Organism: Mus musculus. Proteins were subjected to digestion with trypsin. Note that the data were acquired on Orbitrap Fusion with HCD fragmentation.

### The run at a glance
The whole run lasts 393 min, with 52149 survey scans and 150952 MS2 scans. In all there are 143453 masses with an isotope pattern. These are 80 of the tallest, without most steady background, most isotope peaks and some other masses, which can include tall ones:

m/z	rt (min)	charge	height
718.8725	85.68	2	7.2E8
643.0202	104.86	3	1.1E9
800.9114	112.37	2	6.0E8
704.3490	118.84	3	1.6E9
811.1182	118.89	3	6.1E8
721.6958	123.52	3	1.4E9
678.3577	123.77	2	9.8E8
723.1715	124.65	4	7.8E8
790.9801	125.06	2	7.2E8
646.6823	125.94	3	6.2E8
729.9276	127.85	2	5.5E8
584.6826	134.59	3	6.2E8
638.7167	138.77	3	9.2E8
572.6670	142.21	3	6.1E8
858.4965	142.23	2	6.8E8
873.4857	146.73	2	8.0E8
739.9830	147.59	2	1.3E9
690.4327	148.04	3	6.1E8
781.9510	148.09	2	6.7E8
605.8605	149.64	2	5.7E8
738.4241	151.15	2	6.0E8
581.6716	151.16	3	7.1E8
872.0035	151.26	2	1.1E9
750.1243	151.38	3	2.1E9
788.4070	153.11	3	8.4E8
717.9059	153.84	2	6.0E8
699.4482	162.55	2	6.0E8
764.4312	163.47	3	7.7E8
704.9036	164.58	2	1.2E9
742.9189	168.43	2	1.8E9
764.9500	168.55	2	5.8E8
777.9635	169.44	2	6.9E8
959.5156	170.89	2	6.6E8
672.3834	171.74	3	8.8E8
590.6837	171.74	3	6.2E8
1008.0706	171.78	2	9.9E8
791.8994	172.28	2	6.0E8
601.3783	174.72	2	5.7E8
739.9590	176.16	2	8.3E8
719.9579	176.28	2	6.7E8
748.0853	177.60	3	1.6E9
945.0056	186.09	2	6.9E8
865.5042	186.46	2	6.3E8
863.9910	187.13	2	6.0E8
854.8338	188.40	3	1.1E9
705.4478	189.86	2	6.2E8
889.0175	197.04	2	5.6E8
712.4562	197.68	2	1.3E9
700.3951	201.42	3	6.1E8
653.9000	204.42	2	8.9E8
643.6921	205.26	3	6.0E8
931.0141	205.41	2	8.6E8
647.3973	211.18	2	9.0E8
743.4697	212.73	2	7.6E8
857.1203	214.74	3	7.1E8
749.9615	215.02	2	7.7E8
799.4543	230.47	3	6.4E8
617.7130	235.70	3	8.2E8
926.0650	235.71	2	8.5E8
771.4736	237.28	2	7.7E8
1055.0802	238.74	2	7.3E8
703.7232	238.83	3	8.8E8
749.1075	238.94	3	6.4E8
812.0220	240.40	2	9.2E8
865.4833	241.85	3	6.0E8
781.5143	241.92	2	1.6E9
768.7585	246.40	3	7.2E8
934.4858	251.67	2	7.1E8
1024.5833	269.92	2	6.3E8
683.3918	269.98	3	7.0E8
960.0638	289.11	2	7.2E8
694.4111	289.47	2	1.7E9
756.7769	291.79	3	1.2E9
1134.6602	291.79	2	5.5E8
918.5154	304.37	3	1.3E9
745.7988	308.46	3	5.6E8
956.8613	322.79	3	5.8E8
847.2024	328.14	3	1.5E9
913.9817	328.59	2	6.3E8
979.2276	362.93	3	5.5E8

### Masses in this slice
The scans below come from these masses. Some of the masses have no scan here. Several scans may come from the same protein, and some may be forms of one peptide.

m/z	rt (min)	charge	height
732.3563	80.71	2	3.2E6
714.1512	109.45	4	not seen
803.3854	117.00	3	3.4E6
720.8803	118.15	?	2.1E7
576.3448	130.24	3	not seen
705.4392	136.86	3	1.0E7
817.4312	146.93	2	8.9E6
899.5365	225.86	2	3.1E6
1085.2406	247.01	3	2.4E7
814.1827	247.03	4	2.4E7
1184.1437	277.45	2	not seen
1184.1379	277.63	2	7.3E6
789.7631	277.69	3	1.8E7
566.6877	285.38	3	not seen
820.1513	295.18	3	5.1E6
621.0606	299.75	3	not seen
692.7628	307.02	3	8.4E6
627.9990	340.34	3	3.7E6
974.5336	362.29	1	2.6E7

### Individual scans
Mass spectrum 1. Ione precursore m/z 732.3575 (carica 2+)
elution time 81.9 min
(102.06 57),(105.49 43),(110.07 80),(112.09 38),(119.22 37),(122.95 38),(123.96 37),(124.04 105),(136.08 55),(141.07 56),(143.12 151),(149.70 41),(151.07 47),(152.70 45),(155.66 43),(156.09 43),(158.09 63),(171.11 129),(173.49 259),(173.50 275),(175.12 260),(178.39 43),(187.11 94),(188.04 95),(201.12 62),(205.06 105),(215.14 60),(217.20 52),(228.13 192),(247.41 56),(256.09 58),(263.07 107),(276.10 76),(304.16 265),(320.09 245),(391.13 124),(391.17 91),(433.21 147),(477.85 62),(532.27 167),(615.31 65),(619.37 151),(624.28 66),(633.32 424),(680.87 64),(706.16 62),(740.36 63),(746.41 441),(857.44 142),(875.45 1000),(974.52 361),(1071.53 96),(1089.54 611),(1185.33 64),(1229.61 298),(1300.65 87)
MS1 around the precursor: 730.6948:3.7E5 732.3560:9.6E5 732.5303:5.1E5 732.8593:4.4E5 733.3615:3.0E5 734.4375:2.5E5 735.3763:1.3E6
Labelled peaks: nothing assigned
Plausible peptides: no peptide assigned

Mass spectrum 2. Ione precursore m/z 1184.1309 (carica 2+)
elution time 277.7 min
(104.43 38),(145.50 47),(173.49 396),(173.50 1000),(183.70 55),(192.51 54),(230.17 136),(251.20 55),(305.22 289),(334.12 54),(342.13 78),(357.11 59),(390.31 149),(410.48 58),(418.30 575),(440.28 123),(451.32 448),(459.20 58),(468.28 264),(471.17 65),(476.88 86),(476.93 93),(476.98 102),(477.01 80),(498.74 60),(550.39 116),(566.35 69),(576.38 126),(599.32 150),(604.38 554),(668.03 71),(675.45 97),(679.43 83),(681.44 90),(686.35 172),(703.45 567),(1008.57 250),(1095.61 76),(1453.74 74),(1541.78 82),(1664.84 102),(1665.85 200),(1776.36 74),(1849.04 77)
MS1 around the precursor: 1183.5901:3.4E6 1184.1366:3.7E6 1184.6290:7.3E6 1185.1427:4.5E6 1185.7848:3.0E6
Labelled peaks:
451.32 → y1+
550.39 → y2+
681.44 → y3+
1008.57 → y6+
1095.61 → y7+
1664.84 → y12+
418.30 → b1+
604.38 → b2+
703.45 → b3+
390.31 → a1+
576.38 → a2+
675.45 → a3+
342.13 → int(PDE)
471.17 → int(PDEE)
305.22 → whole tag
1665.85 → y12+ 13C
Plausible peptides:
1) [+304.2071]-LWVPDEEVSPETMVK[+304.2071]: 90%

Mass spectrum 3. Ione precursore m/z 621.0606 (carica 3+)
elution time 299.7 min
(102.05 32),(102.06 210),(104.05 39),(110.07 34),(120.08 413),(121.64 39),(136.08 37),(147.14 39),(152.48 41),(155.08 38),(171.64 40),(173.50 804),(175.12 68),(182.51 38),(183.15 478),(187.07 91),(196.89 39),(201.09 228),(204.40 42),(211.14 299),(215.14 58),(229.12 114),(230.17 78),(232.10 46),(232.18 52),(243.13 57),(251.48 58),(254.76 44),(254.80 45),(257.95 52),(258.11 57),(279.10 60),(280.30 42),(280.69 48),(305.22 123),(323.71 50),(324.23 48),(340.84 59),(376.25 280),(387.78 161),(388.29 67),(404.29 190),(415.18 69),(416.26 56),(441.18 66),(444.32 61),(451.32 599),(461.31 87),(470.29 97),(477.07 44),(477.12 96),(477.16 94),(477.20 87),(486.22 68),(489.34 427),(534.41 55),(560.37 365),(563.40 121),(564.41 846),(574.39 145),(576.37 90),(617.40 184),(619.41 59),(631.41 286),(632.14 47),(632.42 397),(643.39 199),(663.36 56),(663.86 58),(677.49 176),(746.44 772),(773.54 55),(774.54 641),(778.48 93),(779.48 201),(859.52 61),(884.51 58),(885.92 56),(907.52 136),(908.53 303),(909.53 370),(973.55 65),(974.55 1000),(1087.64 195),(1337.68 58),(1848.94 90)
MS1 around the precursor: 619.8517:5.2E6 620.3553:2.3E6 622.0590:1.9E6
Labelled peaks:
451.32 → y1+
564.41 → y2+
677.49 → y3+
774.54 → y4+
387.78 → y4++
444.32 → y5++
376.25 → b1+
489.34 → b2+
560.37 → b3+
617.40 → b4+
746.44 → b5+
859.52 → b6+
974.55 → b7+
1087.64 → b8+
183.15 → int(LP-CO)
187.07 → int(GE)
211.14 → int(LP)
215.14 → int(EL-CO)
229.12 → int(LD)
243.13 → int(EL)
258.11 → int(AGE)
324.23 → int(LPI)
415.18 → int(GELD)
102.06 → Imm-E
305.22 → whole tag
Plausible peptides:
1) [+304.2071]-AIAGELDLPILK[+304.2071]: 99%

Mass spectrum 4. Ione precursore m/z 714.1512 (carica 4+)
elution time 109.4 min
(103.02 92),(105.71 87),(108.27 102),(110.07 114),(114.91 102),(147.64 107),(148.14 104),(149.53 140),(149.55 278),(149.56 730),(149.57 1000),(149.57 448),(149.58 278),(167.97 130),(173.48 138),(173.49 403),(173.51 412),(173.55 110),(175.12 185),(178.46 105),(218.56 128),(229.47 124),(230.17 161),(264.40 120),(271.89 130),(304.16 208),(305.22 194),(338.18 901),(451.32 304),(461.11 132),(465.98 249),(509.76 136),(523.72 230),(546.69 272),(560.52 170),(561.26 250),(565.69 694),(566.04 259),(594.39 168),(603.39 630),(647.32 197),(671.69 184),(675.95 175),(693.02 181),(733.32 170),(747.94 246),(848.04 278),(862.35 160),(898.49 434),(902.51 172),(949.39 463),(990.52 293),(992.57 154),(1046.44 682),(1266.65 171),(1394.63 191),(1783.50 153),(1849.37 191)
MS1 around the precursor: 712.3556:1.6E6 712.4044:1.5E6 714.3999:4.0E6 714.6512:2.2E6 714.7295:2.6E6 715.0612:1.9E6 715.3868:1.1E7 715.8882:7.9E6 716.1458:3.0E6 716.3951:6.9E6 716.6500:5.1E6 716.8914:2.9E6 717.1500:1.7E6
Labelled peaks:
175.12 → y1+
304.16 → y2+
561.26 → y4+
733.32 → y6+
862.35 → y7+
949.39 → y8+
1046.44 → y9+
523.72 → y9++
465.98 → b4+++
546.69 → b6+++
848.04 → b7++
565.69 → b7+++
603.39 → b8+++
305.22 → whole tag
Plausible peptides:
1) [+304.2071]-K[+304.2071]K[+304.2071]PEIEGLPSEGDQEER: 99%

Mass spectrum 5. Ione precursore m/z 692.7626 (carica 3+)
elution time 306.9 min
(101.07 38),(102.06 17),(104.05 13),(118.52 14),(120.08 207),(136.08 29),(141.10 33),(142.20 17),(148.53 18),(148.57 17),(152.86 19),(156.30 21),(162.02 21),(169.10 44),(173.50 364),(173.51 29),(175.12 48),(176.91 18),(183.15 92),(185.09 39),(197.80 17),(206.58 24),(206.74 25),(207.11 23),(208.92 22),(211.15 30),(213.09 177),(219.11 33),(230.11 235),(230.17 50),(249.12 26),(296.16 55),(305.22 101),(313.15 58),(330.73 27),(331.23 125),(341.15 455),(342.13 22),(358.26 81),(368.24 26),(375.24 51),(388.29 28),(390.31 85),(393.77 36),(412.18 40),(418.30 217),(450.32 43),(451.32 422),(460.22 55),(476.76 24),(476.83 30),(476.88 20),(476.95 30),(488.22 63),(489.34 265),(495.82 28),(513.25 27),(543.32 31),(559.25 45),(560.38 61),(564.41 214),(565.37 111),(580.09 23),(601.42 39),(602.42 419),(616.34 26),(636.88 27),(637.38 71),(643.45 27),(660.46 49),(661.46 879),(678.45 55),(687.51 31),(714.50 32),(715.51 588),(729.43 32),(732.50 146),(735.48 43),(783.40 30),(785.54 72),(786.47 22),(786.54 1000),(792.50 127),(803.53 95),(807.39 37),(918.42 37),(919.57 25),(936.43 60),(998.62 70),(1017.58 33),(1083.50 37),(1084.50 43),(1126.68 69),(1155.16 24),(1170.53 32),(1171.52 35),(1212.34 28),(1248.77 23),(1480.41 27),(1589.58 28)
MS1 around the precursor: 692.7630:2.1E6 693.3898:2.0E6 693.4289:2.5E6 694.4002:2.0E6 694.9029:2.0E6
Labelled peaks:
451.32 → y1+
564.41 → y2+
661.46 → y3+
331.23 → y3++
732.50 → y4+
803.53 → y5+
418.30 → b1+
489.34 → b2+
602.42 → b3+
715.51 → b4+
786.54 → b5+
998.62 → b7+
1126.68 → b8+
643.45 → y3-H2O+
729.43 → y11-NH3++
390.31 → a1+
687.51 → a4+
141.10 → int(AP-CO)
169.10 → int(AP)
183.15 → int(PL-CO)
185.09 → int(PD-CO)
211.15 → int(PL)
213.09 → int(PD)
219.11 → int(FA)
341.15 → int(PDQ)
412.18 → int(APDQ)
488.22 → int(PDQF)
559.25 → int(PDQFA)
101.07 → Imm-Q
120.08 → Imm-F
305.22 → whole tag
Plausible peptides:
1) [+304.2071]-IALLAPDQFAAPLK[+304.2071]: 99%

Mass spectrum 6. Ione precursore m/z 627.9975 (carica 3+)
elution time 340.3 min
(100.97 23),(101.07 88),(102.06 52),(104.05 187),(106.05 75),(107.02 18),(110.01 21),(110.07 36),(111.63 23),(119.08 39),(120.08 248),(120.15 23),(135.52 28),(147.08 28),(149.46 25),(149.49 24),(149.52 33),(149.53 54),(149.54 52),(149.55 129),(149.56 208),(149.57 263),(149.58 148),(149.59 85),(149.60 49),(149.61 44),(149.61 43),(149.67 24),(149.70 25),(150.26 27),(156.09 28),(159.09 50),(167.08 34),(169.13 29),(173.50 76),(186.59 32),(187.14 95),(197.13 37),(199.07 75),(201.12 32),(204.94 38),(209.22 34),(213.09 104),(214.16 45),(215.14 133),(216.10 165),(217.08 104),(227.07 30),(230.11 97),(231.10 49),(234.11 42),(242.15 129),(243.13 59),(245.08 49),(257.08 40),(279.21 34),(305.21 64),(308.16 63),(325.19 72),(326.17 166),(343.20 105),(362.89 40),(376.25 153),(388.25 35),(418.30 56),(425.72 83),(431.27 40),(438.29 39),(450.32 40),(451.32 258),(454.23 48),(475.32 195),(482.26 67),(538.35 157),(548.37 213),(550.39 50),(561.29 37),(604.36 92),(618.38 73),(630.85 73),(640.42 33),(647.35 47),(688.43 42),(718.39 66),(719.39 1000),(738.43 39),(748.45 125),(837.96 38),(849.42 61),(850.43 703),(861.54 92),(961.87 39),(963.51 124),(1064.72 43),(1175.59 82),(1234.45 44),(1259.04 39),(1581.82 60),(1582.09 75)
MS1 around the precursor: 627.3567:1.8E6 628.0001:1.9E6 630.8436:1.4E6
Labelled peaks:
106.05 → y1+
234.11 → y2+
376.25 → b1+
475.32 → b2+
604.36 → b3+
719.39 → b4+
850.43 → b5+
963.51 → b6+
216.10 → y2-H2O+
217.08 → y2-NH3+
1175.59 → b8-H2O+
325.19 → int(TLQ-H2O)
343.20 → int(TLQ)
101.07 → Imm-Q
102.06 → Imm-E
104.05 → Imm-M
305.21 → whole tag
Plausible peptides:
1) [+304.2071]-AVEDMLETLQITQS: 99%

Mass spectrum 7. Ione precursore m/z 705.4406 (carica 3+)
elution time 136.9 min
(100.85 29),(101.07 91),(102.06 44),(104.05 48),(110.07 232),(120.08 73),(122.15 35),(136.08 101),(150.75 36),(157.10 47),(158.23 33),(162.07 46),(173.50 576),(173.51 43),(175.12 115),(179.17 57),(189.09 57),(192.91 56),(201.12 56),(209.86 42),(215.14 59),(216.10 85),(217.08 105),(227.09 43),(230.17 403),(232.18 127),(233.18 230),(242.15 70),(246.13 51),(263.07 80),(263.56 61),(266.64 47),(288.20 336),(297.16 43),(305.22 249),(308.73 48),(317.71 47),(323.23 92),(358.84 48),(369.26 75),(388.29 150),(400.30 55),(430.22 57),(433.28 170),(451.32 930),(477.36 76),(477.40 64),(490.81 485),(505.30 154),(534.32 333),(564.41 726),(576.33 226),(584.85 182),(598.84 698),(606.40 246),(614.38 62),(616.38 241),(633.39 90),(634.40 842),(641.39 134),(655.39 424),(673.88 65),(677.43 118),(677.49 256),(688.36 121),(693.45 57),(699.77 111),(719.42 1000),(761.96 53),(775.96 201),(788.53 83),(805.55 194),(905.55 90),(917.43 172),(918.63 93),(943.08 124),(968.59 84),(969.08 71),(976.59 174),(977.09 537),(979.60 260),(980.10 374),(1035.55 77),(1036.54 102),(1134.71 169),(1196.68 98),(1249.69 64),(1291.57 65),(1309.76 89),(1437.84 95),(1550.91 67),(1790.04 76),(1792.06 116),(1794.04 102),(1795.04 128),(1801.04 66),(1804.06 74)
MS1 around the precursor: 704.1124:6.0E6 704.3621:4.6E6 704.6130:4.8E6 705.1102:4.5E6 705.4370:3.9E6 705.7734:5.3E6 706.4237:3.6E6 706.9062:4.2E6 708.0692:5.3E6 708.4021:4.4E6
Labelled peaks:
451.32 → y1+
564.41 → y2+
677.49 → y3+
805.55 → y4+
918.63 → y5+
1134.71 → y7+
369.26 → b1++
490.81 → b3++
534.32 → b4++
1196.68 → b5+
598.84 → b5++
1309.76 → b6+
655.39 → b6++
1437.84 → b7+
719.42 → b7++
1550.91 → b8+
775.96 → b8++
788.53 → y4-NH3+
699.77 → precursor-NH3+++
101.07 → Imm-Q
102.06 → Imm-E
305.22 → whole tag
Plausible peptides:
1) [+304.2071]-K[+304.2071]QDSEIQILK[+304.2071]: 99%

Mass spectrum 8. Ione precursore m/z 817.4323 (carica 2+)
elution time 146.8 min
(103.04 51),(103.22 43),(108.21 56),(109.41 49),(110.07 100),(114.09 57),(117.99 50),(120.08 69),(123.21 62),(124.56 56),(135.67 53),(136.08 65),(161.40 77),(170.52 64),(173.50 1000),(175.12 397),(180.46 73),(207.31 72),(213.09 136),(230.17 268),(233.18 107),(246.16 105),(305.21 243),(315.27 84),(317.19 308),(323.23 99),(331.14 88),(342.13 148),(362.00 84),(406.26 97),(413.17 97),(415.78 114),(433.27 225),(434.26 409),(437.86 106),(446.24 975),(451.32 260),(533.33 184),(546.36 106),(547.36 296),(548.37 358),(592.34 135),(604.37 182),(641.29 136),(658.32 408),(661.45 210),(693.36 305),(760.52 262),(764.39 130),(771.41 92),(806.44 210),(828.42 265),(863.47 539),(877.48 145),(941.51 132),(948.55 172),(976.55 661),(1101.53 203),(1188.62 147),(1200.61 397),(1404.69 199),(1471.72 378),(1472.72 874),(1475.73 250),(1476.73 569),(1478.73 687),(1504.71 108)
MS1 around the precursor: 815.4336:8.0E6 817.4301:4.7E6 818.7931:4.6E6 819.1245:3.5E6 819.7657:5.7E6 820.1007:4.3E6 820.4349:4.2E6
Labelled peaks:
175.12 → y1+
246.16 → y2+
317.19 → y3+
446.24 → y4+
658.32 → y6+
771.41 → y7+
828.42 → y8+
941.51 → y9+
1101.53 → y10+
1200.61 → y11+
434.26 → b1+
533.33 → b2+
693.36 → b3+
806.44 → b4+
863.47 → b5+
976.55 → b6+
1188.62 → b8+
641.29 → y6-NH3+
406.26 → a1+
948.55 → a6+
331.14 → int(C[+57.0215]LG)
342.13 → int(PDE)
413.17 → int(PDEA)
305.21 → whole tag
Plausible peptides:
1) [+304.2071]-EVC[+57.0215]LGIPDEAAR: 99%

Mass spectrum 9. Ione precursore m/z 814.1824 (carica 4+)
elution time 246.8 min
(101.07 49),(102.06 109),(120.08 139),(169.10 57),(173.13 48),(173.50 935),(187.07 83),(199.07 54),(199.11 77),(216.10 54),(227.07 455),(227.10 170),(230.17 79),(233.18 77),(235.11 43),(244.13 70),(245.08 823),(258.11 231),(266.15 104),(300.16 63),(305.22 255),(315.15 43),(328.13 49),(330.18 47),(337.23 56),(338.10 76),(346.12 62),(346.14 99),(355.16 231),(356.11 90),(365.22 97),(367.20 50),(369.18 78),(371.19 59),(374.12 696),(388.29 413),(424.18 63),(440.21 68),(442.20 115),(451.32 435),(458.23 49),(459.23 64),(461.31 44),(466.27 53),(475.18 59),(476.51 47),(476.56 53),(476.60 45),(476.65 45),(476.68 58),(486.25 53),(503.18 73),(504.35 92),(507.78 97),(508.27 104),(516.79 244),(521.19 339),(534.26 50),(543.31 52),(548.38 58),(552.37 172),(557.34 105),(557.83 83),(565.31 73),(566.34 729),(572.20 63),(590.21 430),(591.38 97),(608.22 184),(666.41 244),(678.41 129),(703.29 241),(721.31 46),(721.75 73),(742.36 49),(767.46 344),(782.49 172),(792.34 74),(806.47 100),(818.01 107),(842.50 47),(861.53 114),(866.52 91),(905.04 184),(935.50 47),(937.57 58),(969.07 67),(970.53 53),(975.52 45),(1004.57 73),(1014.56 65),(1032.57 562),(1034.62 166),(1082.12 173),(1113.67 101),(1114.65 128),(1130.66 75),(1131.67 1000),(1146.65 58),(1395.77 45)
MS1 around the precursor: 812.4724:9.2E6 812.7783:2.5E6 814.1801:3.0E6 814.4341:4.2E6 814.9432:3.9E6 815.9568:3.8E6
Labelled peaks:
451.32 → y1+
552.37 → y2+
666.41 → y3+
767.46 → y4+
866.52 → y5+
937.57 → y6+
1034.62 → y7+
1131.67 → y8+
566.34 → y8++
782.49 → y9++
818.01 → y10++
861.53 → y11++
905.04 → y12++
969.07 → y13++
1082.12 → y15++
721.75 → y15+++
245.08 → b2+
374.12 → b3+
521.19 → b4+
608.22 → b5+
721.31 → b6+
792.34 → b7+
1113.67 → y8-H2O+
1114.65 → y8-NH3+
557.34 → y8-H2O++
557.83 → y8-NH3++
227.07 → b2-H2O+
356.11 → b3-H2O+
503.18 → b4-H2O+
590.21 → b5-H2O+
703.29 → b6-H2O+
102.06 → a1+
346.12 → a3+
169.10 → int(PA)
187.07 → int(AD)
199.11 → int(PE-CO)
216.10 → int(QS)
227.10 → int(PE)
235.11 → int(FS)
258.11 → int(EQ)
266.15 → int(PPA)
300.16 → int(LAD)
355.16 → int(PEQ)
365.22 → int(PPAV)
371.19 → int(LADA)
442.20 → int(PEQS)
466.27 → int(PPAVT)
504.35 → int(AK[+304.2071])
591.38 → int(SAK[+304.2071])
678.41 → int(SSAK[+304.2071])
101.07 → Imm-Q
120.08 → Imm-F
305.22 → whole tag
Plausible peptides:
1) [+42.0106]-SDEFSLADALPEQSSAK[+304.2071]PPAVTNTK[+304.2071]: 99%

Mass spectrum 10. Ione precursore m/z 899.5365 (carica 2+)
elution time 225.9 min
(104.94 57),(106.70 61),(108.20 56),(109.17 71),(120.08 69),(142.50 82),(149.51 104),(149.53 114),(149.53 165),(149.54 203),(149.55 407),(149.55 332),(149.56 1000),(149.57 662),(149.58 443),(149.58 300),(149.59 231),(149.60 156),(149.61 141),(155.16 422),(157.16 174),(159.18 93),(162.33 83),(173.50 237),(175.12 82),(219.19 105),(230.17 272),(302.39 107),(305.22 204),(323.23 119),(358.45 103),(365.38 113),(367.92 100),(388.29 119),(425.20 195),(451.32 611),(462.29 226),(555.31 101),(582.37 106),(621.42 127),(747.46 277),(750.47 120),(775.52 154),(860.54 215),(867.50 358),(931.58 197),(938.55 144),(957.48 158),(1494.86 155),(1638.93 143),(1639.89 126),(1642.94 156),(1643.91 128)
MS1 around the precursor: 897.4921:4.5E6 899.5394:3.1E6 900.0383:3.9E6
Labelled peaks:
451.32 → y1+
582.37 → y2+
867.50 → y5+
747.46 → b4+
860.54 → b5+
931.58 → b6+
305.22 → whole tag
Plausible peptides:
1) [+304.2071]-EIVTLAPSTMK[+304.2071]: 99%

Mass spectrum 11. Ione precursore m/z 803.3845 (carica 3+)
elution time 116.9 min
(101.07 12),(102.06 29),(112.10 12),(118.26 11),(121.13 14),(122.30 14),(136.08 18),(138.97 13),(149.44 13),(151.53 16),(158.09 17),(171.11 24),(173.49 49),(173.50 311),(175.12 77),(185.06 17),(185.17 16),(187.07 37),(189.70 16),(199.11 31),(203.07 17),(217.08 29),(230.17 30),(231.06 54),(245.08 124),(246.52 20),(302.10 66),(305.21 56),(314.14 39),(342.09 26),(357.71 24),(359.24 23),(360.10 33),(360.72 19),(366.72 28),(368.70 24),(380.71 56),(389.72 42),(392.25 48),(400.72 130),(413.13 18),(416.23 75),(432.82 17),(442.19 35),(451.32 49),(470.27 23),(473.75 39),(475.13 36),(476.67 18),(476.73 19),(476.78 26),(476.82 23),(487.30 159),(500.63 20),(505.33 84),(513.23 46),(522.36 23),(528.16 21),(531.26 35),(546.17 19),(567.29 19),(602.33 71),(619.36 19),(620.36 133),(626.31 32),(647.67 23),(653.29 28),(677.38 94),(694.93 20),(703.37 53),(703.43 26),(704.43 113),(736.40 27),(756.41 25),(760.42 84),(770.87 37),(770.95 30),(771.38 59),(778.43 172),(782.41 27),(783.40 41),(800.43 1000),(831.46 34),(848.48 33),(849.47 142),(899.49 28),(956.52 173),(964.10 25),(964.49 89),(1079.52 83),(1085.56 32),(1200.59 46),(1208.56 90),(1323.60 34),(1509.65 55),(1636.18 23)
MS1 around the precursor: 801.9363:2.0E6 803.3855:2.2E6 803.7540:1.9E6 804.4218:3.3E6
Labelled peaks:
175.12 → y1+
359.24 → y3+
487.30 → y4+
602.33 → y5+
703.37 → y6+
800.43 → y7+
400.72 → y7++
899.49 → y8+
956.52 → y9+
1085.56 → y10+
1200.59 → y11+
392.25 → b1+
505.33 → b2+
620.36 → b3+
677.38 → b4+
778.43 → b5+
849.47 → b6+
964.49 → b7+
1079.52 → b8+
1208.56 → b9+
1323.60 → b10+
1509.65 → b12+
158.09 → y1-NH3+
470.27 → y4-NH3+
782.41 → y7-H2O+
783.40 → y7-NH3+
760.42 → b5-H2O+
831.46 → b6-H2O+
171.11 → int(PT-CO)
187.07 → int(AD)
199.11 → int(PT)
203.07 → int(DD-CO)
217.08 → int(TD)
231.06 → int(DD)
245.08 → int(DE)
302.10 → int(ADD)
314.14 → int(PTD)
342.09 → int(DDE-H2O)
360.10 → int(DDE)
442.19 → int(PTDQ)
475.13 → int(DDED)
513.23 → int(PTDQA)
626.31 → int(PTDQAI)
101.07 → Imm-Q
102.06 → Imm-E
305.21 → whole tag
Plausible peptides:
1) [+304.2071]-SIDGTADDEDEGVPTDQAIR: 99%

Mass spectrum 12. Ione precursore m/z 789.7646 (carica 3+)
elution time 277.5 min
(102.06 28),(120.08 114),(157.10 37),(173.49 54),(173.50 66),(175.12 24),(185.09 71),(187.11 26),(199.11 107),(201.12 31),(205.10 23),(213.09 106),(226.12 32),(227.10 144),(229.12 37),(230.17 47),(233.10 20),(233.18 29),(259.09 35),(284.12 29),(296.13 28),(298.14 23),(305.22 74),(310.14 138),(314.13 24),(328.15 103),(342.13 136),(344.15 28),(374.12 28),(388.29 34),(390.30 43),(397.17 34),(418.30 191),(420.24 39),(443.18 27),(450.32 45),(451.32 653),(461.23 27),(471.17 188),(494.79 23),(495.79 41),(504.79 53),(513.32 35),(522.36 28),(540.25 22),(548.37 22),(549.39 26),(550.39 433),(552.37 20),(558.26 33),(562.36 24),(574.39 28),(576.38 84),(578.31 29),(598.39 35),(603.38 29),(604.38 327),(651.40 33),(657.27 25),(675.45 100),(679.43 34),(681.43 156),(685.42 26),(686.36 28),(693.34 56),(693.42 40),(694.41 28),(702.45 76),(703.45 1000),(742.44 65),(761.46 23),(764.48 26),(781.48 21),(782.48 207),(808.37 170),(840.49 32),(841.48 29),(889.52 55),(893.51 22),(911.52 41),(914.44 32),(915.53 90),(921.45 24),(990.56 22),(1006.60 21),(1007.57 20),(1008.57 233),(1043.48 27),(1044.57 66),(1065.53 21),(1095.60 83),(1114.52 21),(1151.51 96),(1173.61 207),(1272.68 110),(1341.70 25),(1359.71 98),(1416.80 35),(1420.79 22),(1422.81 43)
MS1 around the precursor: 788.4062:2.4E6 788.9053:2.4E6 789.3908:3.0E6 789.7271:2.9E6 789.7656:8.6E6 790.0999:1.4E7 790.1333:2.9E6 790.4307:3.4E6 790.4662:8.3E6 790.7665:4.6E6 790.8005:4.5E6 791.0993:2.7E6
The same neutral mass as scan 2, at another charge and at about the same time. Shared peaks include scan 2's b1+, b2+, b3+, y1+, y2+, y3+, y6+ and y7+.
Labelled peaks:
451.32 → y1+
550.39 → y2+
681.43 → y3+
782.48 → y4+
911.52 → y5+
1008.57 → y6+
504.79 → y6++
1095.60 → y7+
418.30 → b1+
604.38 → b2+
703.45 → b3+
915.53 → b5+
1044.57 → b6+
1173.61 → b7+
1272.68 → b8+
1359.71 → b9+
893.51 → y5-H2O+
990.56 → y6-H2O+
495.79 → y6-H2O++
1341.70 → b9-H2O+
390.30 → a1+
675.45 → a3+
157.10 → int(SP-CO)
185.09 → int(SP)
187.11 → int(VS)
199.11 → int(PE-CO)
201.12 → int(EV-CO)
205.10 → int(TM-CO)
213.09 → int(PD)
227.10 → int(PE)
229.12 → int(EV)
233.10 → int(TM)
259.09 → int(EE)
296.13 → int(SPE-H2O)
310.14 → int(PET-H2O)
314.13 → int(SPE)
328.15 → int(PET)
342.13 → int(PDE)
374.12 → int(DEE)
471.17 → int(PDEE)
558.26 → int(PETMV)
657.27 → int(PDEEVS)
102.06 → Imm-E
305.22 → whole tag
Plausible peptides:
1) [+304.2071]-LWVPDEEVSPETMVK[+304.2071]: 99%
Another precursor seems to contribute: [+304.2071]-YMSPMEAQEFGILDK[+304.2071] [z=3] - y3+ 679.43, b5+ 914.44, b6+ 1043.48, b7+ 1114.52

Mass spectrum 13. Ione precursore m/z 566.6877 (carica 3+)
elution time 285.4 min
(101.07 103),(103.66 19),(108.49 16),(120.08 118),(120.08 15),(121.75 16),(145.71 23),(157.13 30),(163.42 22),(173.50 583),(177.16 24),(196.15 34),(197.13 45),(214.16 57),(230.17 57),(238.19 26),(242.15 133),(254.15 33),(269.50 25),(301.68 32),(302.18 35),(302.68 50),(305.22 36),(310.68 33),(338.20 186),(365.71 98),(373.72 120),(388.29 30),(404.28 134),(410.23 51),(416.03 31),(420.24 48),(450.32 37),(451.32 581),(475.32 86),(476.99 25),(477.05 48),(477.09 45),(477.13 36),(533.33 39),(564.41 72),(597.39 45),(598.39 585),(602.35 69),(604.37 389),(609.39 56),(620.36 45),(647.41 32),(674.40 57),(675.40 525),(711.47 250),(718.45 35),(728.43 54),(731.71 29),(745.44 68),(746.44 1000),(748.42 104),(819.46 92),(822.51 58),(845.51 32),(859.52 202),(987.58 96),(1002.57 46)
Labelled peaks:
451.32 → y1+
598.39 → y2+
711.47 → y3+
404.28 → b1+
475.32 → b2+
604.37 → b3+
675.40 → b4+
746.44 → b5+
859.52 → b6+
987.58 → b7+
822.51 → y4-NH3+
728.43 → b5-H2O+
647.41 → a4+
718.45 → a5+
214.16 → int(LQ-CO)
242.15 → int(LQ)
101.07 → Imm-Q
120.08 → Imm-F
305.22 → whole tag
Plausible peptides:
1) [+304.2071]-VAEAALQIFK[+304.2071]: 99%

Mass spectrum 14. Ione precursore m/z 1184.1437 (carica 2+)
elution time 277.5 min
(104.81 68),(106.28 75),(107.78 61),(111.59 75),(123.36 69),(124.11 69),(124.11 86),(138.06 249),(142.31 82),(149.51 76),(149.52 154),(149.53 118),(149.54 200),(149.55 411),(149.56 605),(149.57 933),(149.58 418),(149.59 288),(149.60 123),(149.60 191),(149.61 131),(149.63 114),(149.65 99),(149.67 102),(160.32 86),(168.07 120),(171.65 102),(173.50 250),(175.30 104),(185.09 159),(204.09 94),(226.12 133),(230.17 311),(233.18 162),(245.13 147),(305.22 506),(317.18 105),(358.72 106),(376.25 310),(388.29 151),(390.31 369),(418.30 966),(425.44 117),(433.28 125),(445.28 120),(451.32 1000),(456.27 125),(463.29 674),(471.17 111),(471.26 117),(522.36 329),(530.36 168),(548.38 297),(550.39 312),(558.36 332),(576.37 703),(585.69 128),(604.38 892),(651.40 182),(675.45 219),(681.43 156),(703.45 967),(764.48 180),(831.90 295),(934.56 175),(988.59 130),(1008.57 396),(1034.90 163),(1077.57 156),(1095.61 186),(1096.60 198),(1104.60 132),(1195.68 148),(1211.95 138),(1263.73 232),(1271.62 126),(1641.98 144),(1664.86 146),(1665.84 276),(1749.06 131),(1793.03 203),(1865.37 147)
Same neutral mass as scan 12, at another charge and at about the same time. Recurring here: scan 12's b1+, b2+, b3+, y1+, y2+, y3+, y6+ and y7+.
Labelled peaks:
451.32 → y1+
550.39 → y2+
681.43 → y3+
1008.57 → y6+
1095.61 → y7+
418.30 → b1+
604.38 → b2+
703.45 → b3+
390.31 → a1+
675.45 → a3+
471.17 → int(PDEE)
305.22 → whole tag
1096.60 → y7+ 13C
Plausible peptides:
1) [+304.2071]-LWVPDEEVSPETMVK[+304.2071]: 99%

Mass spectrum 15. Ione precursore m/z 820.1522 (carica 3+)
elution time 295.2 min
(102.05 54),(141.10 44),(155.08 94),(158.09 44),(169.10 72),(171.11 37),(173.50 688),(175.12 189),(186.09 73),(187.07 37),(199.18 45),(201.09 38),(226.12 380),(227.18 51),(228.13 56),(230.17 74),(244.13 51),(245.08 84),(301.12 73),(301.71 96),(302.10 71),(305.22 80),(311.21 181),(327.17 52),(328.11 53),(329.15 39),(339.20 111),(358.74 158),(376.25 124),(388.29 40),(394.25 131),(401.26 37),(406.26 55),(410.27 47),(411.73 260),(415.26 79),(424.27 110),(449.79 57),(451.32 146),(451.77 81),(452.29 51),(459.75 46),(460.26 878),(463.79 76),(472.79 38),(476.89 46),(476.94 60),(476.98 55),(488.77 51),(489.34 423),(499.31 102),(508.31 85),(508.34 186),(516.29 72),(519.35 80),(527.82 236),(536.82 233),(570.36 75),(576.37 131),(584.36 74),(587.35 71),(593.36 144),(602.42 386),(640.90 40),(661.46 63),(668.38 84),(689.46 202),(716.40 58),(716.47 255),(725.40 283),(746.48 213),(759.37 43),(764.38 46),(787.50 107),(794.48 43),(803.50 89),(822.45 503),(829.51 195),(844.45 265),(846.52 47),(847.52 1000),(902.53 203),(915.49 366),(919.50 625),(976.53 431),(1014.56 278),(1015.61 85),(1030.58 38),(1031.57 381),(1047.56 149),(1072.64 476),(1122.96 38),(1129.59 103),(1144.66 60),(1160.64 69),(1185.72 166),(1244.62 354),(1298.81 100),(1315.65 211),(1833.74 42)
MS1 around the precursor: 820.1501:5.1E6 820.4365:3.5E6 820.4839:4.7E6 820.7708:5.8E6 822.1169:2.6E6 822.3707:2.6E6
Labelled peaks:
451.32 → y1+
508.34 → y2+
668.38 → y3+
725.40 → y4+
822.45 → y5+
411.73 → y5++
919.50 → y6+
460.26 → y6++
976.53 → y7+
488.77 → y7++
1047.56 → y8+
1160.64 → y9+
406.26 → b1+
519.35 → b2+
576.37 → b3+
689.46 → b4+
746.48 → b5+
847.52 → b6+
1015.61 → b8+
1072.64 → b9+
1185.72 → b10+
1298.81 → b11+
829.51 → b6-H2O+
661.46 → a4+
141.10 → int(PA-CO)
155.08 → int(GP)
169.10 → int(PA)
171.11 → int(LG)
199.18 → int(IL-CO)
226.12 → int(PAG)
227.18 → int(IL)
228.13 → int(GLG)
327.17 → int(GTPA)
339.20 → int(PAGI)
452.29 → int(PAGIL)
305.22 → whole tag
Plausible peptides:
1) [+304.2071]-TLGLGTPAGILLAGPPGC[+57.0215]GK[+304.2071]: 99%

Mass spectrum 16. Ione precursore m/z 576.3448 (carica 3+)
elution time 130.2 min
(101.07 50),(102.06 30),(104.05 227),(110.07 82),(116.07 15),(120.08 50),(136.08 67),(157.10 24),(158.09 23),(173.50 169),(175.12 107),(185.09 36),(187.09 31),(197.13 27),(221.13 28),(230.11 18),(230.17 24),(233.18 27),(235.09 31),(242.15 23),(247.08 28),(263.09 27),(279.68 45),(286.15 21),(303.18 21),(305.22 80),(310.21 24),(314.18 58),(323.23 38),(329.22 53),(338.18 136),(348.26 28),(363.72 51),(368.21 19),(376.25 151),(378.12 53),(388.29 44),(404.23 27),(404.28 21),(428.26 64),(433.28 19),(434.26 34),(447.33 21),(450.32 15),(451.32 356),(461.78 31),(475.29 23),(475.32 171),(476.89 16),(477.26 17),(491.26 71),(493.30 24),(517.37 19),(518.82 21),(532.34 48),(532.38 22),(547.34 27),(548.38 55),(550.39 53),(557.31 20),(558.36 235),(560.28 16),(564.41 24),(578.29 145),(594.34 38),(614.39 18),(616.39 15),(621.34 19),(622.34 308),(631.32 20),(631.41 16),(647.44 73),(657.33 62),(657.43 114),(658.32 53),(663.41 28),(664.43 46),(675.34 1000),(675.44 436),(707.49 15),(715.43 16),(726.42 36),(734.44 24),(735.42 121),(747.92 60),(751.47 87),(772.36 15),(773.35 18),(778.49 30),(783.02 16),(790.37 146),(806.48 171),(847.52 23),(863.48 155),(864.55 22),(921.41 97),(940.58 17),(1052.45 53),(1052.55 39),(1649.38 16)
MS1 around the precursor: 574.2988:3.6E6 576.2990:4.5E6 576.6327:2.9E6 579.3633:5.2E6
Labelled peaks:
451.32 → y1+
550.39 → y2+
664.43 → y3+
751.47 → y4+
864.55 → y5+
493.30 → b2+
622.34 → b3+
735.42 → b4+
863.48 → b5+
532.38 → y2-H2O+
734.44 → y4-NH3+
847.52 → y5-NH3+
475.29 → b2-H2O+
594.34 → a3+
101.07 → Imm-Q
102.06 → Imm-E
305.22 → whole tag
Plausible peptides:
1) [+304.2071]-STELQISNVK[+304.2071]: 99%
Another precursor seems to contribute: [+304.2071]-AVTVMMDPSSTQR [z=3] - y1+ 175.12, y2+ 303.18, y3+ 404.23, b2+ 475.32, y4+ 491.26, y5+ 578.29, y6+ 675.34, b4+ 675.44, y7+ 790.37, b5+ 806.48, y8+ 921.41, y9+ 1052.45, b7+ 1052.55

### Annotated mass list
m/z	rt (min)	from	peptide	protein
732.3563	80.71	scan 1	not assigned	-
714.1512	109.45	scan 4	[+304.2071]-K[+304.2071]K[+304.2071]PEIEGLPSEGDQEER	Nvl
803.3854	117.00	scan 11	[+304.2071]-SIDGTADDEDEGVPTDQAIR	Pds5b
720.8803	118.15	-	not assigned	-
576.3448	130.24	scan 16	[+304.2071]-STELQISNVK[+304.2071]	Nvl
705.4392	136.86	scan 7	[+304.2071]-K[+304.2071]QDSEIQILK[+304.2071]	Nvl
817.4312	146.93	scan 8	[+304.2071]-EVC[+57.0215]LGIPDEAAR	Nvl
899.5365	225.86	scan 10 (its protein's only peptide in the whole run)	[+304.2071]-EIVTLAPSTMK[+304.2071]	Actbl2 (rests on one peptide)
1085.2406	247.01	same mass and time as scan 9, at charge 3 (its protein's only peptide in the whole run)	[+42.0106]-SDEFSLADALPEQSSAK[+304.2071]PPAVTNTK[+304.2071]	Mapk1ip1l (rests on one peptide)
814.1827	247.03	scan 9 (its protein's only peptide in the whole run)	[+42.0106]-SDEFSLADALPEQSSAK[+304.2071]PPAVTNTK[+304.2071]	Mapk1ip1l (rests on one peptide)
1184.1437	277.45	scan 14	[+304.2071]-LWVPDEEVSPETMVK[+304.2071]	Pds5b
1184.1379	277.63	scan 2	[+304.2071]-LWVPDEEVSPETMVK[+304.2071]	Pds5b
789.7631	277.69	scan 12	[+304.2071]-LWVPDEEVSPETMVK[+304.2071]	Pds5b
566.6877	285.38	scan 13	[+304.2071]-VAEAALQIFK[+304.2071]	Pds5b
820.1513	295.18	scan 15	[+304.2071]-TLGLGTPAGILLAGPPGC[+57.0215]GK[+304.2071]	Nvl
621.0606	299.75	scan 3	[+304.2071]-AIAGELDLPILK[+304.2071]	Nvl
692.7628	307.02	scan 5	[+304.2071]-IALLAPDQFAAPLK[+304.2071]	Pds5b
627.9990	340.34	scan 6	[+304.2071]-AVEDMLETLQITQS	Emc2
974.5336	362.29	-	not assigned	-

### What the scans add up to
- Scans 2, 5, 11, 12, 13 and 14: 4 peptides of Sister chromatid cohesion protein PDS5 homolog B (Pds5b, Q4VA53). These scans cover residues 628-647, 684-693, 773-786 and 811-825 of its 1446 residues.
- Scans 3, 4, 7, 8, 15 and 16: 6 peptides of Nuclear valosin-containing protein-like (Nvl, Q9DBY8). These scans cover residues 198-207, 253-262, 316-327, 428-439, 498-514 and 608-627 of its 855 residues.